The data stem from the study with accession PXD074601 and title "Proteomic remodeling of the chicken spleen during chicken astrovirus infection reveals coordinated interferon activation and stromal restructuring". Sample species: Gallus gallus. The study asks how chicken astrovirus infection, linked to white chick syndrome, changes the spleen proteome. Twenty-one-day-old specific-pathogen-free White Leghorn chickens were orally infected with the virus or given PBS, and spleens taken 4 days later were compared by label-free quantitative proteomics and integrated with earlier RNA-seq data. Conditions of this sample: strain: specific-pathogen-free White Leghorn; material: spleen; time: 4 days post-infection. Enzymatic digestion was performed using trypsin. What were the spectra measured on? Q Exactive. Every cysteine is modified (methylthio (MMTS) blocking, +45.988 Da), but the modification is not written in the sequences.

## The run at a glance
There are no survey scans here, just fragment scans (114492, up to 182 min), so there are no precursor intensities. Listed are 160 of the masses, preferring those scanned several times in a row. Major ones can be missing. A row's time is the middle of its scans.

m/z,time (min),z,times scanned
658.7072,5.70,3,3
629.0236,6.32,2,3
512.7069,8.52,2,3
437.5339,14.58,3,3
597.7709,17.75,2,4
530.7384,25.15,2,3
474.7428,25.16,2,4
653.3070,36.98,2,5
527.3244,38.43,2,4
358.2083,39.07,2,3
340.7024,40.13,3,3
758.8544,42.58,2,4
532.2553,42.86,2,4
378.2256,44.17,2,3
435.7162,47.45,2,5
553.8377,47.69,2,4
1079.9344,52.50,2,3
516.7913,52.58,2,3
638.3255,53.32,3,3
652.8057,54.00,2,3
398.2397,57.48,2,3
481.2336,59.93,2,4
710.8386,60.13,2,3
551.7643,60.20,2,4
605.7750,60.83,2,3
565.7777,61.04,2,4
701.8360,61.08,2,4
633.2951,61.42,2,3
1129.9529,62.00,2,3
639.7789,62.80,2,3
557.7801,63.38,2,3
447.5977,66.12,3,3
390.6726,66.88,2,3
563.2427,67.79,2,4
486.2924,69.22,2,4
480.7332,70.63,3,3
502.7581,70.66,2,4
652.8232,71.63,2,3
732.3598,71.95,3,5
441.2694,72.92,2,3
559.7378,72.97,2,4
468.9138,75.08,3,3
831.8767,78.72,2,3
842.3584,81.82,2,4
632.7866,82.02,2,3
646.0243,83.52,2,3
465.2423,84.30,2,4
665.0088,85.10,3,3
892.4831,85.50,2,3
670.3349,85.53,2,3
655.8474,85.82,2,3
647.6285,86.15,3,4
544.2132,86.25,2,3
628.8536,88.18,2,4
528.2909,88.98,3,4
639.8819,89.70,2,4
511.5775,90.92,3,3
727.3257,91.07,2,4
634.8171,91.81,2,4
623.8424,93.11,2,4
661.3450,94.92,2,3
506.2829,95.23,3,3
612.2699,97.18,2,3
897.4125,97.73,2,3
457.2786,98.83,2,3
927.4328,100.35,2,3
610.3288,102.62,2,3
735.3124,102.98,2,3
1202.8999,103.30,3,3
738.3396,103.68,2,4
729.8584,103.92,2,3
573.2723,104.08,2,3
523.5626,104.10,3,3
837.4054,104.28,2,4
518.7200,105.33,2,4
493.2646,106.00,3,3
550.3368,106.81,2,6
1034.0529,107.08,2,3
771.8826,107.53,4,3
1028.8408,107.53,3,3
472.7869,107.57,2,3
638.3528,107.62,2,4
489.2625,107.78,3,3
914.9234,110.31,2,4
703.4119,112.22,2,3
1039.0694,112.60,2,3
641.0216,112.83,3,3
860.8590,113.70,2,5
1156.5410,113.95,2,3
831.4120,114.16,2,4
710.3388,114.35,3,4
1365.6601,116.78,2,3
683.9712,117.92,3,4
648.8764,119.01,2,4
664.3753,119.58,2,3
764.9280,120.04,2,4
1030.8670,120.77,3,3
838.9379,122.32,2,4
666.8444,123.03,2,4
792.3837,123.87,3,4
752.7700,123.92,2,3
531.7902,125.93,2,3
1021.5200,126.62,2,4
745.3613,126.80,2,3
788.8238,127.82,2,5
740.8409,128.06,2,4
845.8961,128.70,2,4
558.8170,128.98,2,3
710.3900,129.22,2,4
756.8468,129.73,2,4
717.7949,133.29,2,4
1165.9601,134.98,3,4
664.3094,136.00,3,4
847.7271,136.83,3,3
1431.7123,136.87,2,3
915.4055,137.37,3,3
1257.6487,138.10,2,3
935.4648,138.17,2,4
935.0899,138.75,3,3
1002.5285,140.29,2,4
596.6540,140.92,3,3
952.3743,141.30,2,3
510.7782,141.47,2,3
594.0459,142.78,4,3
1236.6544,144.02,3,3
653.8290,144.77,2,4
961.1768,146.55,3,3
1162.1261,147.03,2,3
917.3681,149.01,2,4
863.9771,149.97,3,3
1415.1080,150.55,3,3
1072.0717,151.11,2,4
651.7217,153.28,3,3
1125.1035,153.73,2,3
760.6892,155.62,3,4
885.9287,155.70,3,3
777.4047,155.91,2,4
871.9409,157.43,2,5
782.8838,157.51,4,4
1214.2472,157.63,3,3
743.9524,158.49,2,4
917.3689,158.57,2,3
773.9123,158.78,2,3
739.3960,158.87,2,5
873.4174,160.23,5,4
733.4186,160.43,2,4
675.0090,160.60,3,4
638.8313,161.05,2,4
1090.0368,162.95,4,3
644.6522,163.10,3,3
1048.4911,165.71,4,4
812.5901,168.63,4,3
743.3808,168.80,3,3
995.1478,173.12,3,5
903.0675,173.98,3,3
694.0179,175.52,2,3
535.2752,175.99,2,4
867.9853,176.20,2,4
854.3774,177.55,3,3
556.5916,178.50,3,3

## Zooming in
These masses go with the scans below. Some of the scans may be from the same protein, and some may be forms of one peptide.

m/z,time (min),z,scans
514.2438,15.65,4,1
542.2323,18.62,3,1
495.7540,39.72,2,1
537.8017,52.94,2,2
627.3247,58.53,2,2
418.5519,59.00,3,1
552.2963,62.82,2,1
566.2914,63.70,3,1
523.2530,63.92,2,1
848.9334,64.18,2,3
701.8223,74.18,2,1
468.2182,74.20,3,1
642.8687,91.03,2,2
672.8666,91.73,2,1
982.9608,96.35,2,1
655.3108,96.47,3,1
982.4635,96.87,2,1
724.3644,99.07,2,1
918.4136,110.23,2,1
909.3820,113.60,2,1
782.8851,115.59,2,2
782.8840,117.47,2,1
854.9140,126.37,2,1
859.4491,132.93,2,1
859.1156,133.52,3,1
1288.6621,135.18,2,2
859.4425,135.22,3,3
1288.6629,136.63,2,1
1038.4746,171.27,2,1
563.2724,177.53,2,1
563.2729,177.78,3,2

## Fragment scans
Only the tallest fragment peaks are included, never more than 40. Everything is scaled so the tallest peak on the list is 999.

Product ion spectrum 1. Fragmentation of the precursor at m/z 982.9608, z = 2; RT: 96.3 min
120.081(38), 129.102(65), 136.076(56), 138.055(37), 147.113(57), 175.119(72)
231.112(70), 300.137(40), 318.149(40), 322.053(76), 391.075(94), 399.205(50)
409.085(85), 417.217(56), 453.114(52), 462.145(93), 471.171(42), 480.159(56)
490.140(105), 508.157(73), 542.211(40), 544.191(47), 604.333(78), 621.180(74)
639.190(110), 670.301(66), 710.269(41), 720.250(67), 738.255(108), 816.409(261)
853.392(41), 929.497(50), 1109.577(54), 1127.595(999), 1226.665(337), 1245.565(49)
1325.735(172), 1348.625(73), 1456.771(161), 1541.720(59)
Peak assignments: 129.102 = y1-H2O, 147.113 = y1, 300.137 = int SVM-H2O, 318.149 = int SVM, 322.053 = b3, 391.075 = b4-H2O, 409.085 = b4, 417.217 = int SVMV, 471.171 = int PDEE, 480.159 = a5, 490.140 = b5-H2O, 508.157 = b5, 542.211 = int PDEEA, 604.333 = y5, 621.180 = b6-H2O, 639.190 = b6, 670.301 = int PDEEAK, 710.269 = a7, 720.250 = b7-H2O, 738.255 = b7, 816.409 = y7, 929.497 = y8, 1109.577 = y10-H2O, 1127.595 = y10, 1226.665 = y11, 1245.565 = b12, 1325.735 = y12, 1456.771 = y13
Possible identities:
  CGDSVMVVPTLPDEEAKK picked at isotope +1 (99%)
Source protein: Peroxiredoxin-6 (PRDX6, Q5ZJF4)

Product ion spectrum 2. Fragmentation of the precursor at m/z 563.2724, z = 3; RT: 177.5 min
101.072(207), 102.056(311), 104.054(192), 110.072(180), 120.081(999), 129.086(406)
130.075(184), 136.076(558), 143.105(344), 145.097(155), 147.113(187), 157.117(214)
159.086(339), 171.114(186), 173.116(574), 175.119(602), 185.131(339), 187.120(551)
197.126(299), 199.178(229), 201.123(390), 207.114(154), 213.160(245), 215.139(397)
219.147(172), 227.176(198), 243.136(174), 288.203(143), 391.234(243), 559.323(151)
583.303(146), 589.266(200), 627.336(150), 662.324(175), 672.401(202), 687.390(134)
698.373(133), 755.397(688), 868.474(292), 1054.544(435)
Peak assignments: 101.072 = immonium Q, 102.056 = immonium E, 104.054 = immonium M, 110.072 = immonium H, 175.119 = y1, 197.126 = b2-H2O, 215.139 = b2, 583.303 = y11-NH3^2, 627.336 = y5, 698.373 = y6, 755.397 = y7, 868.474 = y8, 1054.544 = y10
Possible identities:
  ITACAQGELGAALMHR (90%)
Source protein: Gamma-interferon-inducible lysosomal thiol reductase (IFI30, A0A8V1AG08)

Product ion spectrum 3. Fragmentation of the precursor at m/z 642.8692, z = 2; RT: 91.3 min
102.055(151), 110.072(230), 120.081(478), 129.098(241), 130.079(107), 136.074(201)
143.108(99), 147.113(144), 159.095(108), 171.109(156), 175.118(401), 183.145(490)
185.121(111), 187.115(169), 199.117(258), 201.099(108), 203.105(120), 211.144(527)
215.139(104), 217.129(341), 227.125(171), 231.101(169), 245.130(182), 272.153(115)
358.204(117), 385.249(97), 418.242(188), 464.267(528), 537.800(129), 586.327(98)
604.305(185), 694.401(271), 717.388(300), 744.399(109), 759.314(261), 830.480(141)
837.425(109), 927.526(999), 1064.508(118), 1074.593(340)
Peak assignments: 120.081 = immonium F, 175.118 = y1, 211.144 = b2, 245.130 = int PF, 418.242 = y3, 464.267 = y8^2, 537.800 = y9^2, 586.327 = y10^2, 604.305 = y5, 717.388 = y6, 830.480 = y7, 927.526 = y8, 1074.593 = y9
Possible identities:
  LPFPIIADKDR (99%)
Source protein: Peroxiredoxin-6 (PRDX6, Q5ZJF4)

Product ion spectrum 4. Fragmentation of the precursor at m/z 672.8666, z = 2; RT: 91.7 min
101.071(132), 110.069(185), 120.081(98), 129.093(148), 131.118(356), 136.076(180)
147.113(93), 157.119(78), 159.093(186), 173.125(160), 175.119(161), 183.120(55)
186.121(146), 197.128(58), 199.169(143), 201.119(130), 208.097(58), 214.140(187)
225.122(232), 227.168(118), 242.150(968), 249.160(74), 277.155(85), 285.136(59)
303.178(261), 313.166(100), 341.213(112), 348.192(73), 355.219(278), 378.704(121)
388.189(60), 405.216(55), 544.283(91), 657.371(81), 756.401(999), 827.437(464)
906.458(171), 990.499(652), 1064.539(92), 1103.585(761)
Peak assignments: 101.071 = immonium Q, 136.076 = immonium Y, 175.119 = y1, 225.122 = b2-NH3, 242.150 = b2, 249.160 = int LY-CO, 277.155 = int LY, 303.178 = y3, 348.192 = int LYA, 378.704 = y7^2, 405.216 = y8-H2O^2, 756.401 = y7, 827.437 = y8, 990.499 = y9, 1103.585 = y10
Possible identities:
  LQLYAPQLDAGR (99%)
Source protein: Gamma-interferon-inducible lysosomal thiol reductase (IFI30, A0A8V1AG08)

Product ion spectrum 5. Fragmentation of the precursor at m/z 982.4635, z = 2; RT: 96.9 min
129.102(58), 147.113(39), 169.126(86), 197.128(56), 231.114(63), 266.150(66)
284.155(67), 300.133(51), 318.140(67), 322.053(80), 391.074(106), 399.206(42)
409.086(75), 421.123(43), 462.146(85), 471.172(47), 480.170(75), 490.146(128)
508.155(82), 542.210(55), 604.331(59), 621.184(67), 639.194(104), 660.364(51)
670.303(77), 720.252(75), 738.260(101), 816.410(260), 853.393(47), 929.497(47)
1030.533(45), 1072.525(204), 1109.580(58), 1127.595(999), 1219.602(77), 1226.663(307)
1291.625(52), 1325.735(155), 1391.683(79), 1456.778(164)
Peak assignments: 129.102 = y1-H2O, 147.113 = y1, 197.128 = int VP, 322.053 = b3, 391.074 = b4-H2O, 409.086 = b4, 471.172 = int PDEE, 490.146 = b5-H2O, 508.155 = b5, 542.210 = int PDEEA, 604.331 = y5, 621.184 = b6-H2O, 639.194 = b6, 670.303 = int PDEEAK, 720.252 = b7-H2O, 738.260 = b7, 816.410 = y7, 929.497 = y8, 1030.533 = y9, 1109.580 = y10-H2O, 1127.595 = y10, 1226.663 = y11, 1325.735 = y12, 1456.778 = y13
Possible identities:
  CGDSVMVVPTLPDEEAKK (99%)
Source protein: Peroxiredoxin-6 (PRDX6, Q5ZJF4)

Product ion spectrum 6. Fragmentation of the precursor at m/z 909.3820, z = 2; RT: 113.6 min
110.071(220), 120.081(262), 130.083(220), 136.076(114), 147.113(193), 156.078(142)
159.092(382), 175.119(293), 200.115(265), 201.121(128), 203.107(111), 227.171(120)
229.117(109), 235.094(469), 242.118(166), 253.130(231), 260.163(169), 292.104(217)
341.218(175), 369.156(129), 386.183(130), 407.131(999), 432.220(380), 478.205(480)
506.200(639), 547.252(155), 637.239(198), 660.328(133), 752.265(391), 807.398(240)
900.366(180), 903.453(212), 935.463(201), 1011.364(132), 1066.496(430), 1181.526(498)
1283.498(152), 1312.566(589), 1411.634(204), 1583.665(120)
Peak assignments: 110.071 = immonium H, 120.081 = immonium F, 175.119 = y1, 201.121 = int LD-CO, 229.117 = int LD, 292.104 = b3, 407.131 = b4, 432.220 = y3, 478.205 = a5, 506.200 = b5, 547.252 = y4, 637.239 = b6, 660.328 = y5, 752.265 = b7, 807.398 = y6, 935.463 = y7, 1011.364 = b9, 1066.496 = y8, 1181.526 = y9, 1312.566 = y10, 1411.634 = y11, 1583.665 = y13
Possible identities:
  HN[-17.0265]GDVMDMQFLDQER (75%)
Source protein: Nucleoporin 43 (NUP43, E1C370), if the peptide is right

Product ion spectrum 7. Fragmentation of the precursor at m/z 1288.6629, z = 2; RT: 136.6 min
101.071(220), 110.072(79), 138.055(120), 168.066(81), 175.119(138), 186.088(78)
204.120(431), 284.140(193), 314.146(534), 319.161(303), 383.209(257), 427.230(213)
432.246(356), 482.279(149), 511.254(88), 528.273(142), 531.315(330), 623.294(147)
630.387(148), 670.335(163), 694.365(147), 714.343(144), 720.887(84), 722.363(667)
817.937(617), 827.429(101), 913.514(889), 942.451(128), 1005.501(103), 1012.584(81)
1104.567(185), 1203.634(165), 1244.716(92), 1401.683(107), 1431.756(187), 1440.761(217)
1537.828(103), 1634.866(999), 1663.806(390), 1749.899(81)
Peak assignments: 101.071 = immonium Q, 110.072 = immonium H, 186.088 = b2, 284.140 = int PW, 314.146 = b3, 319.161 = y3, 383.209 = int VPW, 427.230 = b4, 432.246 = y4, 482.279 = int VPWV, 511.254 = b5-NH3, 528.273 = b5, 531.315 = y5, 623.294 = int PPHQY, 630.387 = y6, 714.343 = b7, 720.887 = y12^2, 722.363 = int PPHQYV, 817.937 = y14^2, 827.429 = b8, 913.514 = y8, 942.451 = b9, 1012.584 = y9, 1401.683 = b13, 1440.761 = y12, 1537.828 = y13, 1634.866 = y14, 1663.806 = b15, 1749.899 = y15
Possible identities:
  NAQLTDALDPPHQYVPWVVIN[+0.9840]GK (90%)
Source protein: Gamma-interferon-inducible lysosomal thiol reductase (IFI30, A0A8V1AG08)

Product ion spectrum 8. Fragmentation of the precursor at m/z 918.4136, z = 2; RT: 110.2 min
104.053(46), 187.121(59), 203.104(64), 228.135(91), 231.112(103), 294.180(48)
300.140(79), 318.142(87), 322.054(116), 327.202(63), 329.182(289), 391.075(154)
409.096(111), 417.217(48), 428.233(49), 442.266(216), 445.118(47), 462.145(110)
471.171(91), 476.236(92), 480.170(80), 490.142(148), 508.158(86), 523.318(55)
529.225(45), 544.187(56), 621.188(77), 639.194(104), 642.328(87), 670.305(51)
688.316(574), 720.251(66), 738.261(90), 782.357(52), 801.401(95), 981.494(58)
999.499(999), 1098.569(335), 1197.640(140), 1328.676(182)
Against scan 5, the neutral mass is about 128.10 Da lighter. Recurring here: scan 5's b3, b5, b6 and b7. Shifted by that mass: that scan's y5 to 476.236 (y4 here), y7 to 688.316 (y6 here), y8 to 801.401 (y7 here), y10 to 999.499 (y9 here), y11 to 1098.569 (y10 here).
Peak assignments: 104.053 = immonium M, 322.054 = b3, 329.182 = y3-H2O, 391.075 = b4-H2O, 417.217 = int SVMV, 471.171 = int PDEE, 476.236 = y4, 490.142 = b5-H2O, 508.158 = b5, 621.188 = b6-H2O, 639.194 = b6, 670.305 = y6-H2O, 688.316 = y6, 720.251 = b7-H2O, 738.261 = b7, 801.401 = y7, 981.494 = y9-H2O, 999.499 = y9, 1098.569 = y10, 1197.640 = y11, 1328.676 = y12
Possible identities:
  CGDSVMVVPTLPDEEAK (99%)
Source protein: Peroxiredoxin-6 (PRDX6, Q5ZJF4)

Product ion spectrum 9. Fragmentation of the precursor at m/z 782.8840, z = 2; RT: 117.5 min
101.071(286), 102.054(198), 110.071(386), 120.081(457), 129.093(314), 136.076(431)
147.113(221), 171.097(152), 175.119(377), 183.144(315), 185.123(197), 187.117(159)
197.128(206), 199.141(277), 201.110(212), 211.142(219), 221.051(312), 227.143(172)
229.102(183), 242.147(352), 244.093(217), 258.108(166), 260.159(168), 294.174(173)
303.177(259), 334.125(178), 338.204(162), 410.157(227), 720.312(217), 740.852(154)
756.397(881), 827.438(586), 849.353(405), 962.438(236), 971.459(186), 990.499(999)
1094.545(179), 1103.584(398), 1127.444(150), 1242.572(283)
Compared with scan 4, this peptide measures about 220.03 Da heavier. Shared peaks include that scan's y1, y3, y7, y8, y9 and y10.
Peak assignments: 101.071 = immonium Q, 136.076 = immonium Y, 175.119 = y1, 244.093 = int DAG, 303.177 = y3, 334.125 = b3, 756.397 = y7, 827.438 = y8, 990.499 = y9, 1103.584 = y10
Possible identities:
  ACLQLYAPQLDAGR (98%)
Source protein: Gamma-interferon-inducible lysosomal thiol reductase (IFI30, A0A8V1AG08)

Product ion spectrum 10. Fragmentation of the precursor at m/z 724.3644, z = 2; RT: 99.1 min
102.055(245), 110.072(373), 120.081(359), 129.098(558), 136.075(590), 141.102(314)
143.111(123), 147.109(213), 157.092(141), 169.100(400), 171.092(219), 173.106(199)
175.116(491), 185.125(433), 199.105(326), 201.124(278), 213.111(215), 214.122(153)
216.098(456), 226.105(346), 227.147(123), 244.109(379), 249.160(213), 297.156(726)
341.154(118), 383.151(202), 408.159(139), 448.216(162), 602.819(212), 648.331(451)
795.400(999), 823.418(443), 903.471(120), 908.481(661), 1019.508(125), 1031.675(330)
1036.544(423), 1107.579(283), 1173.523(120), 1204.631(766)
Peak assignments: 102.055 = immonium E, 120.081 = immonium F, 201.124 = int SL, 216.098 = a2, 297.156 = int PAQ, 448.216 = y4, 602.819 = y11^2, 648.331 = y6, 795.400 = y7, 908.481 = y8, 1019.508 = y9-NH3, 1036.544 = y9, 1107.579 = y10, 1204.631 = y11
Possible identities:
  NEPAQIFSLTGDR (99%)
Source protein: Nucleoporin 43 (NUP43, E1C370)

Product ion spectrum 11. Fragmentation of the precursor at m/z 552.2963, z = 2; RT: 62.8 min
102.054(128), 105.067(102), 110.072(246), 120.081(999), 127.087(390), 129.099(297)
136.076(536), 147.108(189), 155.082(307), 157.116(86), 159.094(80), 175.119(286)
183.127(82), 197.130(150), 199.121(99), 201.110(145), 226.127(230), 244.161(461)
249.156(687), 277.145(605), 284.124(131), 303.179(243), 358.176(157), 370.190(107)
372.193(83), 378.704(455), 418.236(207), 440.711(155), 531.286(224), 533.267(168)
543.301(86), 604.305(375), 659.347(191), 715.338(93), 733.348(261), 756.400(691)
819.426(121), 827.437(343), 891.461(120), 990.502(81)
Against scan 4, this peptide measures about 241.14 Da lighter. Shared peaks include scan 4's y1, y3, y7, y7^2, y8 and y9.
Peak assignments: 136.076 = immonium Y, 175.119 = y1, 303.179 = y3, 370.190 = y7-NH3^2, 378.704 = y7^2, 531.286 = y5, 659.347 = y6, 756.400 = y7, 827.437 = y8, 990.502 = y9
Possible identities:
  LYAPQLDAGR (99%)
Source protein: Gamma-interferon-inducible lysosomal thiol reductase (IFI30, A0A8V1AG08)

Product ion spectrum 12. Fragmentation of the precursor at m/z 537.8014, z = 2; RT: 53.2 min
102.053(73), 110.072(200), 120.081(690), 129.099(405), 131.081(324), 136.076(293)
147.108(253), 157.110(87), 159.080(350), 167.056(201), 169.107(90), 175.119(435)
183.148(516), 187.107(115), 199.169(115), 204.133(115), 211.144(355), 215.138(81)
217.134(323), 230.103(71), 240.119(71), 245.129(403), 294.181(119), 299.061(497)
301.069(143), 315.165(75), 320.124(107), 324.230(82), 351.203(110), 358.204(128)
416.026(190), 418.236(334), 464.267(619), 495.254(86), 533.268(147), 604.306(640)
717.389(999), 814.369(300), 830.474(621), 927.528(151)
Relative to scan 3, this peptide measures about 210.14 Da lighter. Shared peaks include that scan's y1, y5, y6, y7, y8 and y8^2.
Peak assignments: 120.081 = immonium F, 157.110 = y1-H2O, 175.119 = y1, 183.148 = int PI-CO, 211.144 = int PI, 217.134 = a2, 245.129 = b2, 315.165 = int ADK, 324.230 = int PII, 464.267 = y8^2, 533.268 = y4, 604.306 = y5, 717.389 = y6, 830.474 = y7, 927.528 = y8
Possible identities:
  FPIIADKDR (99%)
Source protein: Peroxiredoxin-6 (PRDX6, Q5ZJF4)

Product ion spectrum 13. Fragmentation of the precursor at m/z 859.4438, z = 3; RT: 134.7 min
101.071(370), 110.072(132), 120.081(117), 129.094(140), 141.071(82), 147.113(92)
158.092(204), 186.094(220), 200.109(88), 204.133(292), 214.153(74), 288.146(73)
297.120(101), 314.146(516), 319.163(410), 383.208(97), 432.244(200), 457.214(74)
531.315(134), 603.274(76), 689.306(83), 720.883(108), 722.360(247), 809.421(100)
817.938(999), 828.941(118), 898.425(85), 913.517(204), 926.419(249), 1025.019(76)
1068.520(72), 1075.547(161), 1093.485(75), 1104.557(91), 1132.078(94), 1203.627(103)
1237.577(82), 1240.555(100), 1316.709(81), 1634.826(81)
The same neutral mass as scan 7, in a different charge state, but 2 min earlier. The peaks in common include that scan's b3, y3, y4, y5, y8, y12^2 and y14^2.
Peak assignments: 101.071 = immonium Q, 110.072 = immonium H, 147.113 = y1, 158.092 = a2, 204.133 = y2, 297.120 = b3-NH3, 314.146 = b3, 319.163 = y3, 383.208 = int VPW, 432.244 = y4, 531.315 = y5, 720.883 = y12^2, 722.360 = int PPHQYV, 809.421 = b8-H2O, 817.938 = y14^2, 913.517 = y8, 1025.019 = y18^2, 1075.547 = y19^2, 1132.078 = y20^2
Possible identities:
  NAQLTDALDPPHQYVPWVVIN[+0.9840]GK (99%)
Source protein: Gamma-interferon-inducible lysosomal thiol reductase (IFI30, A0A8V1AG08)

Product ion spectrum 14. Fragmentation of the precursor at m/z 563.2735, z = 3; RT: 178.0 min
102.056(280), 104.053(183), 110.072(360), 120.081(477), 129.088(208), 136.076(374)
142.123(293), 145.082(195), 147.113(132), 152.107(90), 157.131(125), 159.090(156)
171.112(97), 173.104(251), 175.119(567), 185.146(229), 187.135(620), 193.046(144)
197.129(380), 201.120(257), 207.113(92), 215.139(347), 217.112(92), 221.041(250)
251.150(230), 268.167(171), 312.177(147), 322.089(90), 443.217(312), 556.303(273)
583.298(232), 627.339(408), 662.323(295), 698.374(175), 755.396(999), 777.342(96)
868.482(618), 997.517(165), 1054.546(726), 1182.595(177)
The same precursor as scan 2. The peaks in common include that scan's b2, y1, y5, y6, y7, y8 and y10.
Peak assignments: 102.056 = immonium E, 104.053 = immonium M, 110.072 = immonium H, 171.112 = int LG, 175.119 = y1, 193.046 = int AC-CO, 197.129 = b2-H2O, 215.139 = b2, 221.041 = int AC, 268.167 = b3-H2O, 312.177 = y2, 322.089 = int TAC, 443.217 = y3, 556.303 = y4, 583.298 = y11-NH3^2, 627.339 = y5, 698.374 = y6, 755.396 = y7, 868.482 = y8, 997.517 = y9, 1054.546 = y10, 1182.595 = y11
Possible identities:
  ITACAQGELGAALMHR (99%)
Source protein: Gamma-interferon-inducible lysosomal thiol reductase (IFI30, A0A8V1AG08)

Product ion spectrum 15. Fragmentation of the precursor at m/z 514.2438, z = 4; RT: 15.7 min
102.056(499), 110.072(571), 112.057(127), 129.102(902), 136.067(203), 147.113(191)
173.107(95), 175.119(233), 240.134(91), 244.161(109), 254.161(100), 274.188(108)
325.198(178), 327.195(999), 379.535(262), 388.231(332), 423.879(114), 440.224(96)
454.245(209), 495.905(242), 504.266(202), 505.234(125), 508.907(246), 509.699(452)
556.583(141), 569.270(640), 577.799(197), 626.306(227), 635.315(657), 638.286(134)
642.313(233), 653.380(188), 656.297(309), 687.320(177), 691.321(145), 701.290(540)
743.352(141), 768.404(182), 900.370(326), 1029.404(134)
Peak assignments: 102.056 = immonium E, 110.072 = immonium H, 175.119 = y1, 254.161 = b2, 274.188 = y2, 325.198 = b3, 327.195 = y5^2, 388.231 = y3, 423.879 = y10^3, 440.224 = y7-H2O^2, 454.245 = b4, 495.905 = y12^3, 504.266 = y8-H2O^2, 569.270 = b5, 577.799 = y9^2, 626.306 = y10-H2O^2, 635.315 = y10^2, 638.286 = b6-H2O, 653.380 = y5, 656.297 = b6, 691.321 = y11-NH3^2, 701.290 = b12^2, 743.352 = y12^2, 768.404 = y6, 900.370 = b8, 1029.404 = b9
Possible identities:
  RPAEDSEDEKEDHKNVR (99%)
Source protein: Nuclear casein kinase and cyclin dependent kinase substrate 1 (NUCKS1, A0A8V1A6V5)

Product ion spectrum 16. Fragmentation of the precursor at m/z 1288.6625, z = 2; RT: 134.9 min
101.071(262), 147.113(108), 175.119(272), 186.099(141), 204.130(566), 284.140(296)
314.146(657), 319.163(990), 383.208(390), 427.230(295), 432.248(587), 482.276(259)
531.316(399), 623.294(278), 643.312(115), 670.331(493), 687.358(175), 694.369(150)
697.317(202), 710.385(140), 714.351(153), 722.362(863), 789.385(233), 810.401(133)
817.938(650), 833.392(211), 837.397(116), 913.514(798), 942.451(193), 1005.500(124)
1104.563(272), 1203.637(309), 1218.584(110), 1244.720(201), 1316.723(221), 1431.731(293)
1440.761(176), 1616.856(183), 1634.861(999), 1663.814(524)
The same precursor as scan 7, but 2 min earlier. Recurring here: scan 7's b15, y3, y4, y5, y8, y12, y14 and y14^2.
Peak assignments: 101.071 = immonium Q, 147.113 = y1, 284.140 = int PW, 314.146 = b3, 319.163 = y3, 383.208 = int VPW, 427.230 = b4, 432.248 = y4, 482.276 = int VPWV, 531.316 = y5, 623.294 = int PPHQY, 643.312 = b6, 697.317 = b7-NH3, 710.385 = int PWVVIN[+0.9840], 714.351 = b7, 722.362 = int PPHQYV, 810.401 = b8-NH3, 817.938 = y14^2, 913.514 = y8, 942.451 = b9, 1440.761 = y12, 1634.861 = y14, 1663.814 = b15
Possible identities:
  NAQLTDALDPPHQYVPWVVIN[+0.9840]GK (99%)
Source protein: Gamma-interferon-inducible lysosomal thiol reductase (IFI30, A0A8V1AG08)

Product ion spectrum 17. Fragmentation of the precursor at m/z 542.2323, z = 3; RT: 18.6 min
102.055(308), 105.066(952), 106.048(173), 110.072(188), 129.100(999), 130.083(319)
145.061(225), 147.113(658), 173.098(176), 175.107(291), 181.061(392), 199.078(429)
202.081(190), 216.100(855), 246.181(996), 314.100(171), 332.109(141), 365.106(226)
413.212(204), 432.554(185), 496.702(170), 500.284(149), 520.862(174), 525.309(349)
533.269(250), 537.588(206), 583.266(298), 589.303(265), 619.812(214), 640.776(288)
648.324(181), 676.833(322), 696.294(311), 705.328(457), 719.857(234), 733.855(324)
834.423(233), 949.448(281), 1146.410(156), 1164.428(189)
Peak assignments: 102.055 = immonium E, 147.113 = y1, 216.100 = b2, 246.181 = y2, 314.100 = int EDS-H2O, 332.109 = int EDS, 583.266 = y10^2, 640.776 = y11^2, 696.294 = y12-H2O^2, 834.423 = y7, 949.448 = y8
Possible identities:
  SQEDSEDSEEKDVK (99%)
Source protein: Nuclear casein kinase and cyclin dependent kinase substrate 1 (NUCKS1, A0A8V1A6V5)

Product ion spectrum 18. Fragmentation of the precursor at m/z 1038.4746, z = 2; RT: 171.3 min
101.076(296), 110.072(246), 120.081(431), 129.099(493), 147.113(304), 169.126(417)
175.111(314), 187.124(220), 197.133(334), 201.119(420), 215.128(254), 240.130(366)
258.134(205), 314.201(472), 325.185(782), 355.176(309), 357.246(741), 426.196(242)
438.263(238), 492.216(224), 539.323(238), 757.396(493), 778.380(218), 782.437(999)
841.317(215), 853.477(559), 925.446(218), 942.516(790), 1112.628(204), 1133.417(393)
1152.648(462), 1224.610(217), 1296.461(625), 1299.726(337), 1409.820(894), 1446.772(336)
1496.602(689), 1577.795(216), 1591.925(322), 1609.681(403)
Peak assignments: 240.130 = b3, 841.317 = y7, 1133.417 = y9, 1496.602 = y12, 1609.681 = y13
Possible identities:
  AAPVQLSLYYESLCPACR (90%)
Source protein: Gamma-interferon-inducible lysosomal thiol reductase (IFI30, A0A8V1AG08)

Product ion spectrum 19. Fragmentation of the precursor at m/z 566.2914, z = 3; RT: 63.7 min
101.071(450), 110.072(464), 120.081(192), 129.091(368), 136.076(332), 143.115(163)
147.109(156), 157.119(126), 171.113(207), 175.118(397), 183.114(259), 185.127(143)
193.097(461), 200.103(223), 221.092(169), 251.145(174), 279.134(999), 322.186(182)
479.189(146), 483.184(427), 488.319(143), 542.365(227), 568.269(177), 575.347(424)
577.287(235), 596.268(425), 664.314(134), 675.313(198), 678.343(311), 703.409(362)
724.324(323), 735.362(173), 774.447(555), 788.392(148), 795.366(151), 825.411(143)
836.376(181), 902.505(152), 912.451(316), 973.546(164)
Peak assignments: 101.071 = immonium Q, 110.072 = immonium H, 175.118 = y1, 483.184 = b4, 488.319 = y4, 568.269 = a5, 575.347 = y5, 596.268 = b5, 703.409 = y6, 724.324 = b6, 774.447 = y7, 795.366 = b7, 902.505 = y8, 973.546 = y9
Possible identities:
  HTDELQAQAQSSLLR (99%)
Source protein: Gamma-interferon-inducible lysosomal thiol reductase (IFI30, A0A8V1AG08)

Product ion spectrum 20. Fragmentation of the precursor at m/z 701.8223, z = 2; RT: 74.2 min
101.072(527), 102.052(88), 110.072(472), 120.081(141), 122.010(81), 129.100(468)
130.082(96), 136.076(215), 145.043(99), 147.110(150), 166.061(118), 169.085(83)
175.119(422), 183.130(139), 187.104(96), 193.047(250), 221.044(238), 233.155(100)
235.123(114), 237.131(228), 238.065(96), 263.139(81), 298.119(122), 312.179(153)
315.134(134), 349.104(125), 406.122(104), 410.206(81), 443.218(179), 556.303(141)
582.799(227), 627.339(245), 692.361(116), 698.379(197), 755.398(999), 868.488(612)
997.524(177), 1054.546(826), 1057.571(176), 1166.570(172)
Relative to scan 2, the neutral mass is about 285.17 Da lighter. The peaks in common include scan 2's y1, y5, y6, y7, y8 and y10.
Peak assignments: 101.072 = immonium Q, 110.072 = immonium H, 122.010 = a1, 175.119 = y1, 193.047 = a2, 221.044 = b2, 312.179 = y2, 349.104 = b3, 406.122 = b4, 443.218 = y3, 556.303 = y4, 582.799 = y11-H2O^2, 627.339 = y5, 698.379 = y6, 755.398 = y7, 868.488 = y8, 997.524 = y9, 1054.546 = y10
Possible identities:
  CAQGELGAALMHR (99%)
Source protein: Gamma-interferon-inducible lysosomal thiol reductase (IFI30, A0A8V1AG08)

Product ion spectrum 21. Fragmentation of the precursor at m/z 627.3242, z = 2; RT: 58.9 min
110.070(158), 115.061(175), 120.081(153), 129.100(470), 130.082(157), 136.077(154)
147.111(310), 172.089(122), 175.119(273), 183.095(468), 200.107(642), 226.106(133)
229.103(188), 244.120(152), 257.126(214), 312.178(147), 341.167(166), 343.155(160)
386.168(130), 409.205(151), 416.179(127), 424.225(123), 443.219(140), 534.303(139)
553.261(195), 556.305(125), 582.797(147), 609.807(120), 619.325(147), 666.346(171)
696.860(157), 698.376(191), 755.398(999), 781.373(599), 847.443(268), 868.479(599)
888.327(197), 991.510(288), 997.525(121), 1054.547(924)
Relative to scan 20, this peptide measures about 149.00 Da lighter. The peaks in common include scan 20's y2, y3, y4, y6, y7, y8, y9 and y10. Shifted by that mass: scan 20's b4 to 257.126 (b3 here).
Peak assignments: 110.070 = immonium H, 175.119 = y1, 257.126 = b3, 312.178 = y2, 386.168 = b4, 443.219 = y3, 556.305 = y4, 582.797 = y11-H2O^2, 698.376 = y6, 755.398 = y7, 868.479 = y8, 997.525 = y9, 1054.547 = y10
Possible identities:
  AQGELGAALMHR (99%)
Source protein: Gamma-interferon-inducible lysosomal thiol reductase (IFI30, A0A8V1AG08)

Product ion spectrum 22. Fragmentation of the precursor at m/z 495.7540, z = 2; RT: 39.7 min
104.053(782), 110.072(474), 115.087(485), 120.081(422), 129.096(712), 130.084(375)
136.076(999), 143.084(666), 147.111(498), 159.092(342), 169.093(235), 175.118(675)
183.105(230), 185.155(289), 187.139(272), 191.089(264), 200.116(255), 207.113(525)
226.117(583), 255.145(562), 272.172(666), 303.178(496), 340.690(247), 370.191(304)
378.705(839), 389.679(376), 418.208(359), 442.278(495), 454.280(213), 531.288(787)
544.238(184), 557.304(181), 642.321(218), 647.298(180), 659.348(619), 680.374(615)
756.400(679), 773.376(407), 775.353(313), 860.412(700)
Against scan 11, the neutral mass is about 113.08 Da lighter. The peaks in common include scan 11's y1, y3, y5, y6, y7 and y7^2.
Peak assignments: 136.076 = immonium Y, 175.118 = y1, 207.113 = a2, 303.178 = y3, 370.191 = y7-NH3^2, 378.705 = y7^2, 418.208 = y4, 531.288 = y5, 642.321 = y6-NH3, 659.348 = y6, 756.400 = y7
Possible identities:
  YAPQLDAGR (99%)
Source protein: Gamma-interferon-inducible lysosomal thiol reductase (IFI30, A0A8V1AG08)

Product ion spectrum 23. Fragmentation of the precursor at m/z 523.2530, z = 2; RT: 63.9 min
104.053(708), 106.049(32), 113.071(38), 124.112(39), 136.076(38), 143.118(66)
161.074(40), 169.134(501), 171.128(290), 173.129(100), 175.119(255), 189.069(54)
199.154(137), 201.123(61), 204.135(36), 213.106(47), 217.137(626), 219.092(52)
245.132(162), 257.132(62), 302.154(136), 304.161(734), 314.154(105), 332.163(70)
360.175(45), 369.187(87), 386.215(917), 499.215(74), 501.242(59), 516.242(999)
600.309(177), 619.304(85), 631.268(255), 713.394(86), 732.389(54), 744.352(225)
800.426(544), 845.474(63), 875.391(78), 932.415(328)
Peak assignments: 104.053 = immonium M, 143.118 = a2, 161.074 = int GM-CO, 175.119 = y1, 189.069 = int GM, 302.154 = b3, 304.161 = y2, 499.215 = y4-NH3, 516.242 = y4, 631.268 = y5, 744.352 = y6, 875.391 = y7, 932.415 = y8
Possible identities:
  LGMLDPDER (99%)
Source protein: Peroxiredoxin-6 (PRDX6, Q5ZJF4)
Likely also present: IMSIVDPNR (2+), giving 245.132 = b2, 332.163 = b3, 386.215 = y3, 501.242 = y4, 600.309 = y5, 713.394 = y6, 800.426 = y7

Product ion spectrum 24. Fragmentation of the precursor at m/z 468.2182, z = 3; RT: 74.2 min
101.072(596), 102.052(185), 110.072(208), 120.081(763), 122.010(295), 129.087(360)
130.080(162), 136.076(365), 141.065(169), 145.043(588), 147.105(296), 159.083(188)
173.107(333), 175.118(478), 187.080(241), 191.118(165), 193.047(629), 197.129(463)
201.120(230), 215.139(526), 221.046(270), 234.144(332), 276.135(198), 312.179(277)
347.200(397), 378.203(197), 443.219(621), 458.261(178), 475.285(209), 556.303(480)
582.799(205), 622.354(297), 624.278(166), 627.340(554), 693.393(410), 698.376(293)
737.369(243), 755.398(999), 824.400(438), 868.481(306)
The same neutral mass as scan 20, at another charge and at about the same time. Recurring here: scan 20's y1, y2, y3, y4, y5, y6, y7 and y8.
Peak assignments: 101.072 = immonium Q, 110.072 = immonium H, 122.010 = a1, 175.118 = y1, 193.047 = a2, 312.179 = y2, 378.203 = y7^2, 443.219 = y3, 556.303 = y4, 582.799 = y11-H2O^2, 627.340 = y5, 698.376 = y6, 755.398 = y7, 868.481 = y8
Possible identities:
  CAQGELGAALMHR (99%)
Source protein: Gamma-interferon-inducible lysosomal thiol reductase (IFI30, A0A8V1AG08)

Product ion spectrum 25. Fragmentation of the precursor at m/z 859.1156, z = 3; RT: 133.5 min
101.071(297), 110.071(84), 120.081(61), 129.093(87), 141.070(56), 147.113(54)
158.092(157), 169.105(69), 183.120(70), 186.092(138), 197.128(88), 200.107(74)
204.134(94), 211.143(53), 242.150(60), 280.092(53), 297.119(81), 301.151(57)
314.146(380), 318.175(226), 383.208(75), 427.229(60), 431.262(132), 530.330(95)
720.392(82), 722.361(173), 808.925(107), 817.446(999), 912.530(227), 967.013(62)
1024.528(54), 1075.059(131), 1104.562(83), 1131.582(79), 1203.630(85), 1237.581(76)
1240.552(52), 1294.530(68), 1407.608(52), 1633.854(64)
Relative to scan 13, this peptide measures about 0.98 Da lighter. The peaks in common include scan 13's b3, y1 and y2. Moved by the same mass, divided by the ion's charge: that scan's y3 to 318.175, y4 to 431.262, y5 to 530.330, y8 to 912.530, y12^2 to 720.392.
Peak assignments: 101.071 = immonium Q, 110.071 = immonium H, 147.113 = y1, 158.092 = a2, 197.128 = int VP, 204.134 = y2, 242.150 = int QL, 297.119 = b3-NH3, 301.151 = y3-NH3, 314.146 = b3, 318.175 = y3, 383.208 = int VPW, 427.229 = b4, 431.262 = y4, 530.330 = y5, 720.392 = y12^2, 722.361 = int PPHQYV, 808.925 = y14-NH3^2, 817.446 = y14^2, 912.530 = y8, 967.013 = y17^2, 1024.528 = y18^2, 1075.059 = y19^2
Possible identities:
  NAQLTDALDPPHQYVPWVVINGK (99%)
Source protein: Gamma-interferon-inducible lysosomal thiol reductase (IFI30, A0A8V1AG08)

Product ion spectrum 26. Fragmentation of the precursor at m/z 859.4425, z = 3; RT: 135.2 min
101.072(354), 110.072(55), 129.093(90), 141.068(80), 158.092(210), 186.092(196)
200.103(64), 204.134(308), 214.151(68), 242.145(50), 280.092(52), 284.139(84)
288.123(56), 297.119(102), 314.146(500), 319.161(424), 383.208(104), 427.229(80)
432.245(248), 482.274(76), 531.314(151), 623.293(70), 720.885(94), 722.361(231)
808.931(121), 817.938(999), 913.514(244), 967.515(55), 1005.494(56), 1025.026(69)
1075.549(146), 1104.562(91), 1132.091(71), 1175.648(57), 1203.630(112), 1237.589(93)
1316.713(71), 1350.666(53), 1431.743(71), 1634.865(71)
Same precursor as scan 13. Recurring here: that scan's y4, y5, y8, y12^2, y14^2, y18^2, y19^2 and y20^2.
Peak assignments: 101.072 = immonium Q, 110.072 = immonium H, 158.092 = a2, 200.103 = int AQ, 204.134 = y2, 284.139 = int PW, 297.119 = b3-NH3, 314.146 = b3, 319.161 = y3, 383.208 = int VPW, 427.229 = b4, 432.245 = y4, 482.274 = int VPWV, 531.314 = y5, 623.293 = int PPHQY, 720.885 = y12^2, 722.361 = int PPHQYV, 817.938 = y14^2, 913.514 = y8, 967.515 = y17^2, 1025.026 = y18^2, 1075.549 = y19^2, 1132.091 = y20^2, 1175.648 = y10, 1634.865 = y14
Possible identities:
  NAQLTDALDPPHQYVPWVVIN[+0.9840]GK (99%)
Source protein: Gamma-interferon-inducible lysosomal thiol reductase (IFI30, A0A8V1AG08)

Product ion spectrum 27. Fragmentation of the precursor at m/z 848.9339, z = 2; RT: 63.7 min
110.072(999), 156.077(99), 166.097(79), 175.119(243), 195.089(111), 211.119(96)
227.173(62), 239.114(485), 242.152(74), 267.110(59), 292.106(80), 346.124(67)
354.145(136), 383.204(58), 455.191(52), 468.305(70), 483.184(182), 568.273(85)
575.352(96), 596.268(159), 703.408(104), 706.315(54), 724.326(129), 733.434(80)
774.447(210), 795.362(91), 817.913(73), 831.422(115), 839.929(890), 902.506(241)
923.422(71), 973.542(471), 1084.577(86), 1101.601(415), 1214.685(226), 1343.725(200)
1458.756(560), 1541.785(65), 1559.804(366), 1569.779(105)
Same neutral mass as scan 19, at another charge and at about the same time. Recurring here: that scan's b6, b7, y1, y5, y6, y7, y8 and y9.
Peak assignments: 110.072 = immonium H, 175.119 = y1, 211.119 = a2, 227.173 = int LL, 239.114 = b2, 242.152 = int LQ, 346.124 = int TDE, 354.145 = b3, 455.191 = a4, 483.184 = b4, 568.273 = a5, 575.352 = y5, 596.268 = b5, 703.408 = y6, 706.315 = b6-H2O, 724.326 = b6, 774.447 = y7, 795.362 = b7, 839.929 = parent-H2O^2, 902.506 = y8, 923.422 = b8, 973.542 = y9, 1084.577 = y10-NH3, 1101.601 = y10, 1214.685 = y11, 1343.725 = y12, 1458.756 = y13, 1541.785 = y14-H2O, 1559.804 = y14
Possible identities:
  HTDELQAQAQSSLLR (99%)
Source protein: Gamma-interferon-inducible lysosomal thiol reductase (IFI30, A0A8V1AG08)

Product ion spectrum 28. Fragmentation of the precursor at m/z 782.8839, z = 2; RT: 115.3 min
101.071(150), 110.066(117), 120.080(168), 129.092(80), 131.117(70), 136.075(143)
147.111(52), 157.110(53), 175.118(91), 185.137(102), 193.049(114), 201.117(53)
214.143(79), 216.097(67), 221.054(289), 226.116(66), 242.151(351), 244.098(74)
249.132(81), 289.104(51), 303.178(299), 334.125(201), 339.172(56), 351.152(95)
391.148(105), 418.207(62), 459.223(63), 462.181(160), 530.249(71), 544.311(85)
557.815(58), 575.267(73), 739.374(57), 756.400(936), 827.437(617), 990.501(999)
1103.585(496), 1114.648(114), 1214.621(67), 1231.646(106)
The same precursor as scan 9, but 2 min earlier. The peaks in common include scan 9's b3, y1, y3, y7, y8, y9 and y10.
Peak assignments: 101.071 = immonium Q, 136.075 = immonium Y, 157.110 = y1-H2O, 175.118 = y1, 193.049 = a2, 226.116 = int PQ, 242.151 = int LQ, 303.178 = y3, 334.125 = b3, 391.148 = int CLQ, 418.207 = y4, 462.181 = b4, 575.267 = b5, 739.374 = y7-NH3, 756.400 = y7, 827.437 = y8, 990.501 = y9, 1103.585 = y10, 1214.621 = y11-NH3, 1231.646 = y11
Possible identities:
  ACLQLYAPQLDAGR (99%)
Source protein: Gamma-interferon-inducible lysosomal thiol reductase (IFI30, A0A8V1AG08)

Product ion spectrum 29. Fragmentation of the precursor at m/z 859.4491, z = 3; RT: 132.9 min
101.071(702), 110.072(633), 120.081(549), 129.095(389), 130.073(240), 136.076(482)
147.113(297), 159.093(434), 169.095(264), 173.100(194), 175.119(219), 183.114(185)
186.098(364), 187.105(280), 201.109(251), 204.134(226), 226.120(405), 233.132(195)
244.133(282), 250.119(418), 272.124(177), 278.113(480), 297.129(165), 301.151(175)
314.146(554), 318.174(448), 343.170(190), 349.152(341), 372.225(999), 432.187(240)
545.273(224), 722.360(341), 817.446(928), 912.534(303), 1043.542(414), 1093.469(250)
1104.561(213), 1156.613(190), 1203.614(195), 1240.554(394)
Peak assignments: 101.071 = immonium Q, 110.072 = immonium H, 136.076 = immonium Y, 147.113 = y1, 159.093 = immonium W, 187.105 = y2-NH3, 204.134 = y2, 301.151 = y3-NH3, 314.146 = b3, 318.174 = y3, 722.360 = int PPHQYV, 817.446 = y14^2, 912.534 = y8
Possible identities:
  NAQLTDALDPPHQYVPWVVINGK picked at isotope +1 (90%)
Source protein: Gamma-interferon-inducible lysosomal thiol reductase (IFI30, A0A8V1AG08)

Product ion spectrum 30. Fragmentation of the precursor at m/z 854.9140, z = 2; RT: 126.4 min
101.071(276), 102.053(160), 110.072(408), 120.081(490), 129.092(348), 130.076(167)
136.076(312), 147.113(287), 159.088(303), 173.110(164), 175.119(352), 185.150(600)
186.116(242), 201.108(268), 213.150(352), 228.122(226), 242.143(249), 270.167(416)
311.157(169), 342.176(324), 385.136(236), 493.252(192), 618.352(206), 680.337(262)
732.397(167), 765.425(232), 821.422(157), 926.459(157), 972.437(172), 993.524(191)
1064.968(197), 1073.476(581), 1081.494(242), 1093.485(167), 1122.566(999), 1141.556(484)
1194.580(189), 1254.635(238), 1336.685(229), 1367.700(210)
Peak assignments: 101.071 = a1, 147.113 = y1, 385.136 = b4-NH3, 1081.494 = y9, 1194.580 = y10
Possible identities:
  QGTDILCQSITDIQK (60%)
  IGGEEMILGLTDRCR (10%)
More than one peptide fits the precursor and some of the fragments.
Source protein: Lysozyme g (LYGL, A0A8V0Z038), if the peptide is right

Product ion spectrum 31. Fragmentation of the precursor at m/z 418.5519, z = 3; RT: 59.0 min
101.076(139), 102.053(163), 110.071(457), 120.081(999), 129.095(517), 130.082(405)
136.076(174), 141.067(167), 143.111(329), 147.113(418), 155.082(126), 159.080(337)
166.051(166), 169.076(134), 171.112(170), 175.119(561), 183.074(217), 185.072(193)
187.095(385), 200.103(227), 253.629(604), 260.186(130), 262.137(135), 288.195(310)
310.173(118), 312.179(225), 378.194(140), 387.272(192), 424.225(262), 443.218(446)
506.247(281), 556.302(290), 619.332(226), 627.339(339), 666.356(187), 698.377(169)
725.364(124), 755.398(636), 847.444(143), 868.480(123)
Same neutral mass as scan 21, at another charge and at about the same time. Recurring here: scan 21's y1, y2, y3, y4, y6, y7 and y8.
Peak assignments: 110.071 = immonium H, 175.119 = y1, 183.074 = b2-NH3, 200.103 = b2, 312.179 = y2, 443.218 = y3, 556.302 = y4, 627.339 = y5, 698.377 = y6, 755.398 = y7, 868.480 = y8
Possible identities:
  AQGELGAALMHR (99%)
Source protein: Gamma-interferon-inducible lysosomal thiol reductase (IFI30, A0A8V1AG08)

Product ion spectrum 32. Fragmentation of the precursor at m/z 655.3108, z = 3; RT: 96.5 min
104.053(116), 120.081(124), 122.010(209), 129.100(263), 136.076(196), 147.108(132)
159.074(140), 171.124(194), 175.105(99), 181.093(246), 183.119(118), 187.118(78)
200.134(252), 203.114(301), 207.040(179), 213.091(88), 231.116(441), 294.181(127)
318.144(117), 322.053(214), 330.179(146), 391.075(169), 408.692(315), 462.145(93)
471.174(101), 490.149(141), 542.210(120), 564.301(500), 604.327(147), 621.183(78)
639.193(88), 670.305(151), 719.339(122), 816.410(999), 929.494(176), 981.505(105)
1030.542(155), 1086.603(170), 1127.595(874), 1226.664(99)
The same neutral mass as scan 5, in a different charge state and at about the same time. Recurring here: that scan's b3, b6, y5, y7, y8, y9, y10 and y11.
Peak assignments: 104.053 = immonium M, 122.010 = a1, 231.116 = int VM, 322.053 = b3, 391.075 = b4-H2O, 471.174 = int PDEE, 542.210 = int PDEEA, 564.301 = y10^2, 604.327 = y5, 621.183 = b6-H2O, 639.193 = b6, 670.305 = int PDEEAK, 816.410 = y7, 929.494 = y8, 1030.542 = y9, 1127.595 = y10, 1226.664 = y11
Possible identities:
  CGDSVMVVPTLPDEEAKK (90%)
Source protein: Peroxiredoxin-6 (PRDX6, Q5ZJF4)

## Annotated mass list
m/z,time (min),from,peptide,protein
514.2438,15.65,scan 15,RPAEDSEDEKEDHKNVR,NUCKS1
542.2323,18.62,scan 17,SQEDSEDSEEKDVK,NUCKS1
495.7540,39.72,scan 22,YAPQLDAGR,IFI30
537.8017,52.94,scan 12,FPIIADKDR,PRDX6
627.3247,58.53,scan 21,AQGELGAALMHR,IFI30
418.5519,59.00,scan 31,AQGELGAALMHR,IFI30
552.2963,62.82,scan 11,LYAPQLDAGR,IFI30
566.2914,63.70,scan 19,HTDELQAQAQSSLLR,IFI30
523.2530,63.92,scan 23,LGMLDPDER,PRDX6
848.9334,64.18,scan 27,HTDELQAQAQSSLLR,IFI30
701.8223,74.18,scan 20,CAQGELGAALMHR,IFI30
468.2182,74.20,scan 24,CAQGELGAALMHR,IFI30
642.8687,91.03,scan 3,LPFPIIADKDR,PRDX6
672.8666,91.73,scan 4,LQLYAPQLDAGR,IFI30
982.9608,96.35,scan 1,CGDSVMVVPTLPDEEAKK picked at isotope +1,PRDX6
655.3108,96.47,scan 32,CGDSVMVVPTLPDEEAKK,PRDX6
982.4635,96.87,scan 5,CGDSVMVVPTLPDEEAKK,PRDX6
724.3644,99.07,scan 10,NEPAQIFSLTGDR,NUP43
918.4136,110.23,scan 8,CGDSVMVVPTLPDEEAK,PRDX6
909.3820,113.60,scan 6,HN[-17.0265]GDVMDMQFLDQER (uncertain),"NUP43, if the peptide is right"
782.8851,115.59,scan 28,ACLQLYAPQLDAGR,IFI30
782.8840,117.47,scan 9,ACLQLYAPQLDAGR,IFI30
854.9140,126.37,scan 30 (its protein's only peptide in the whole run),QGTDILCQSITDIQK (uncertain),"LYGL, if the peptide is right (rests on one peptide)"
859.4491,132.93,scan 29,NAQLTDALDPPHQYVPWVVINGK picked at isotope +1,IFI30
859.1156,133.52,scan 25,NAQLTDALDPPHQYVPWVVINGK,IFI30
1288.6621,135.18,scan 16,NAQLTDALDPPHQYVPWVVIN[+0.9840]GK,IFI30
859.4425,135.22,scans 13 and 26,NAQLTDALDPPHQYVPWVVIN[+0.9840]GK,IFI30
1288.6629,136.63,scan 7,NAQLTDALDPPHQYVPWVVIN[+0.9840]GK,IFI30
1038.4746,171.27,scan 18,AAPVQLSLYYESLCPACR,IFI30
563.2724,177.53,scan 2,ITACAQGELGAALMHR,IFI30
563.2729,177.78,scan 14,ITACAQGELGAALMHR,IFI30

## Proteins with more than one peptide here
- Scans 1, 3, 5, 8, 12, 23 and 32: 5 peptides of Peroxiredoxin-6 (PRDX6, Q5ZJF4). These scans cover residues 97-107, 113-121 and 182-199 of its 224 residues.
- Scans 2, 4, 7, 9, 11, 13, 14, 16, 18, 19, 20, 21, 22, 24, 25, 26, 27, 28, 29 and 31: 10 peptides of Gamma-interferon-inducible lysosomal thiol reductase (IFI30, A0A8V1AG08). These scans cover residues 212-229 and 316-383 of its 411 residues.
- Scans 15 and 17: 2 peptides of Nuclear casein kinase and cyclin dependent kinase substrate 1 (NUCKS1, A0A8V1A6V5). These scans cover residues 95-108 and 165-181 of its 333 residues.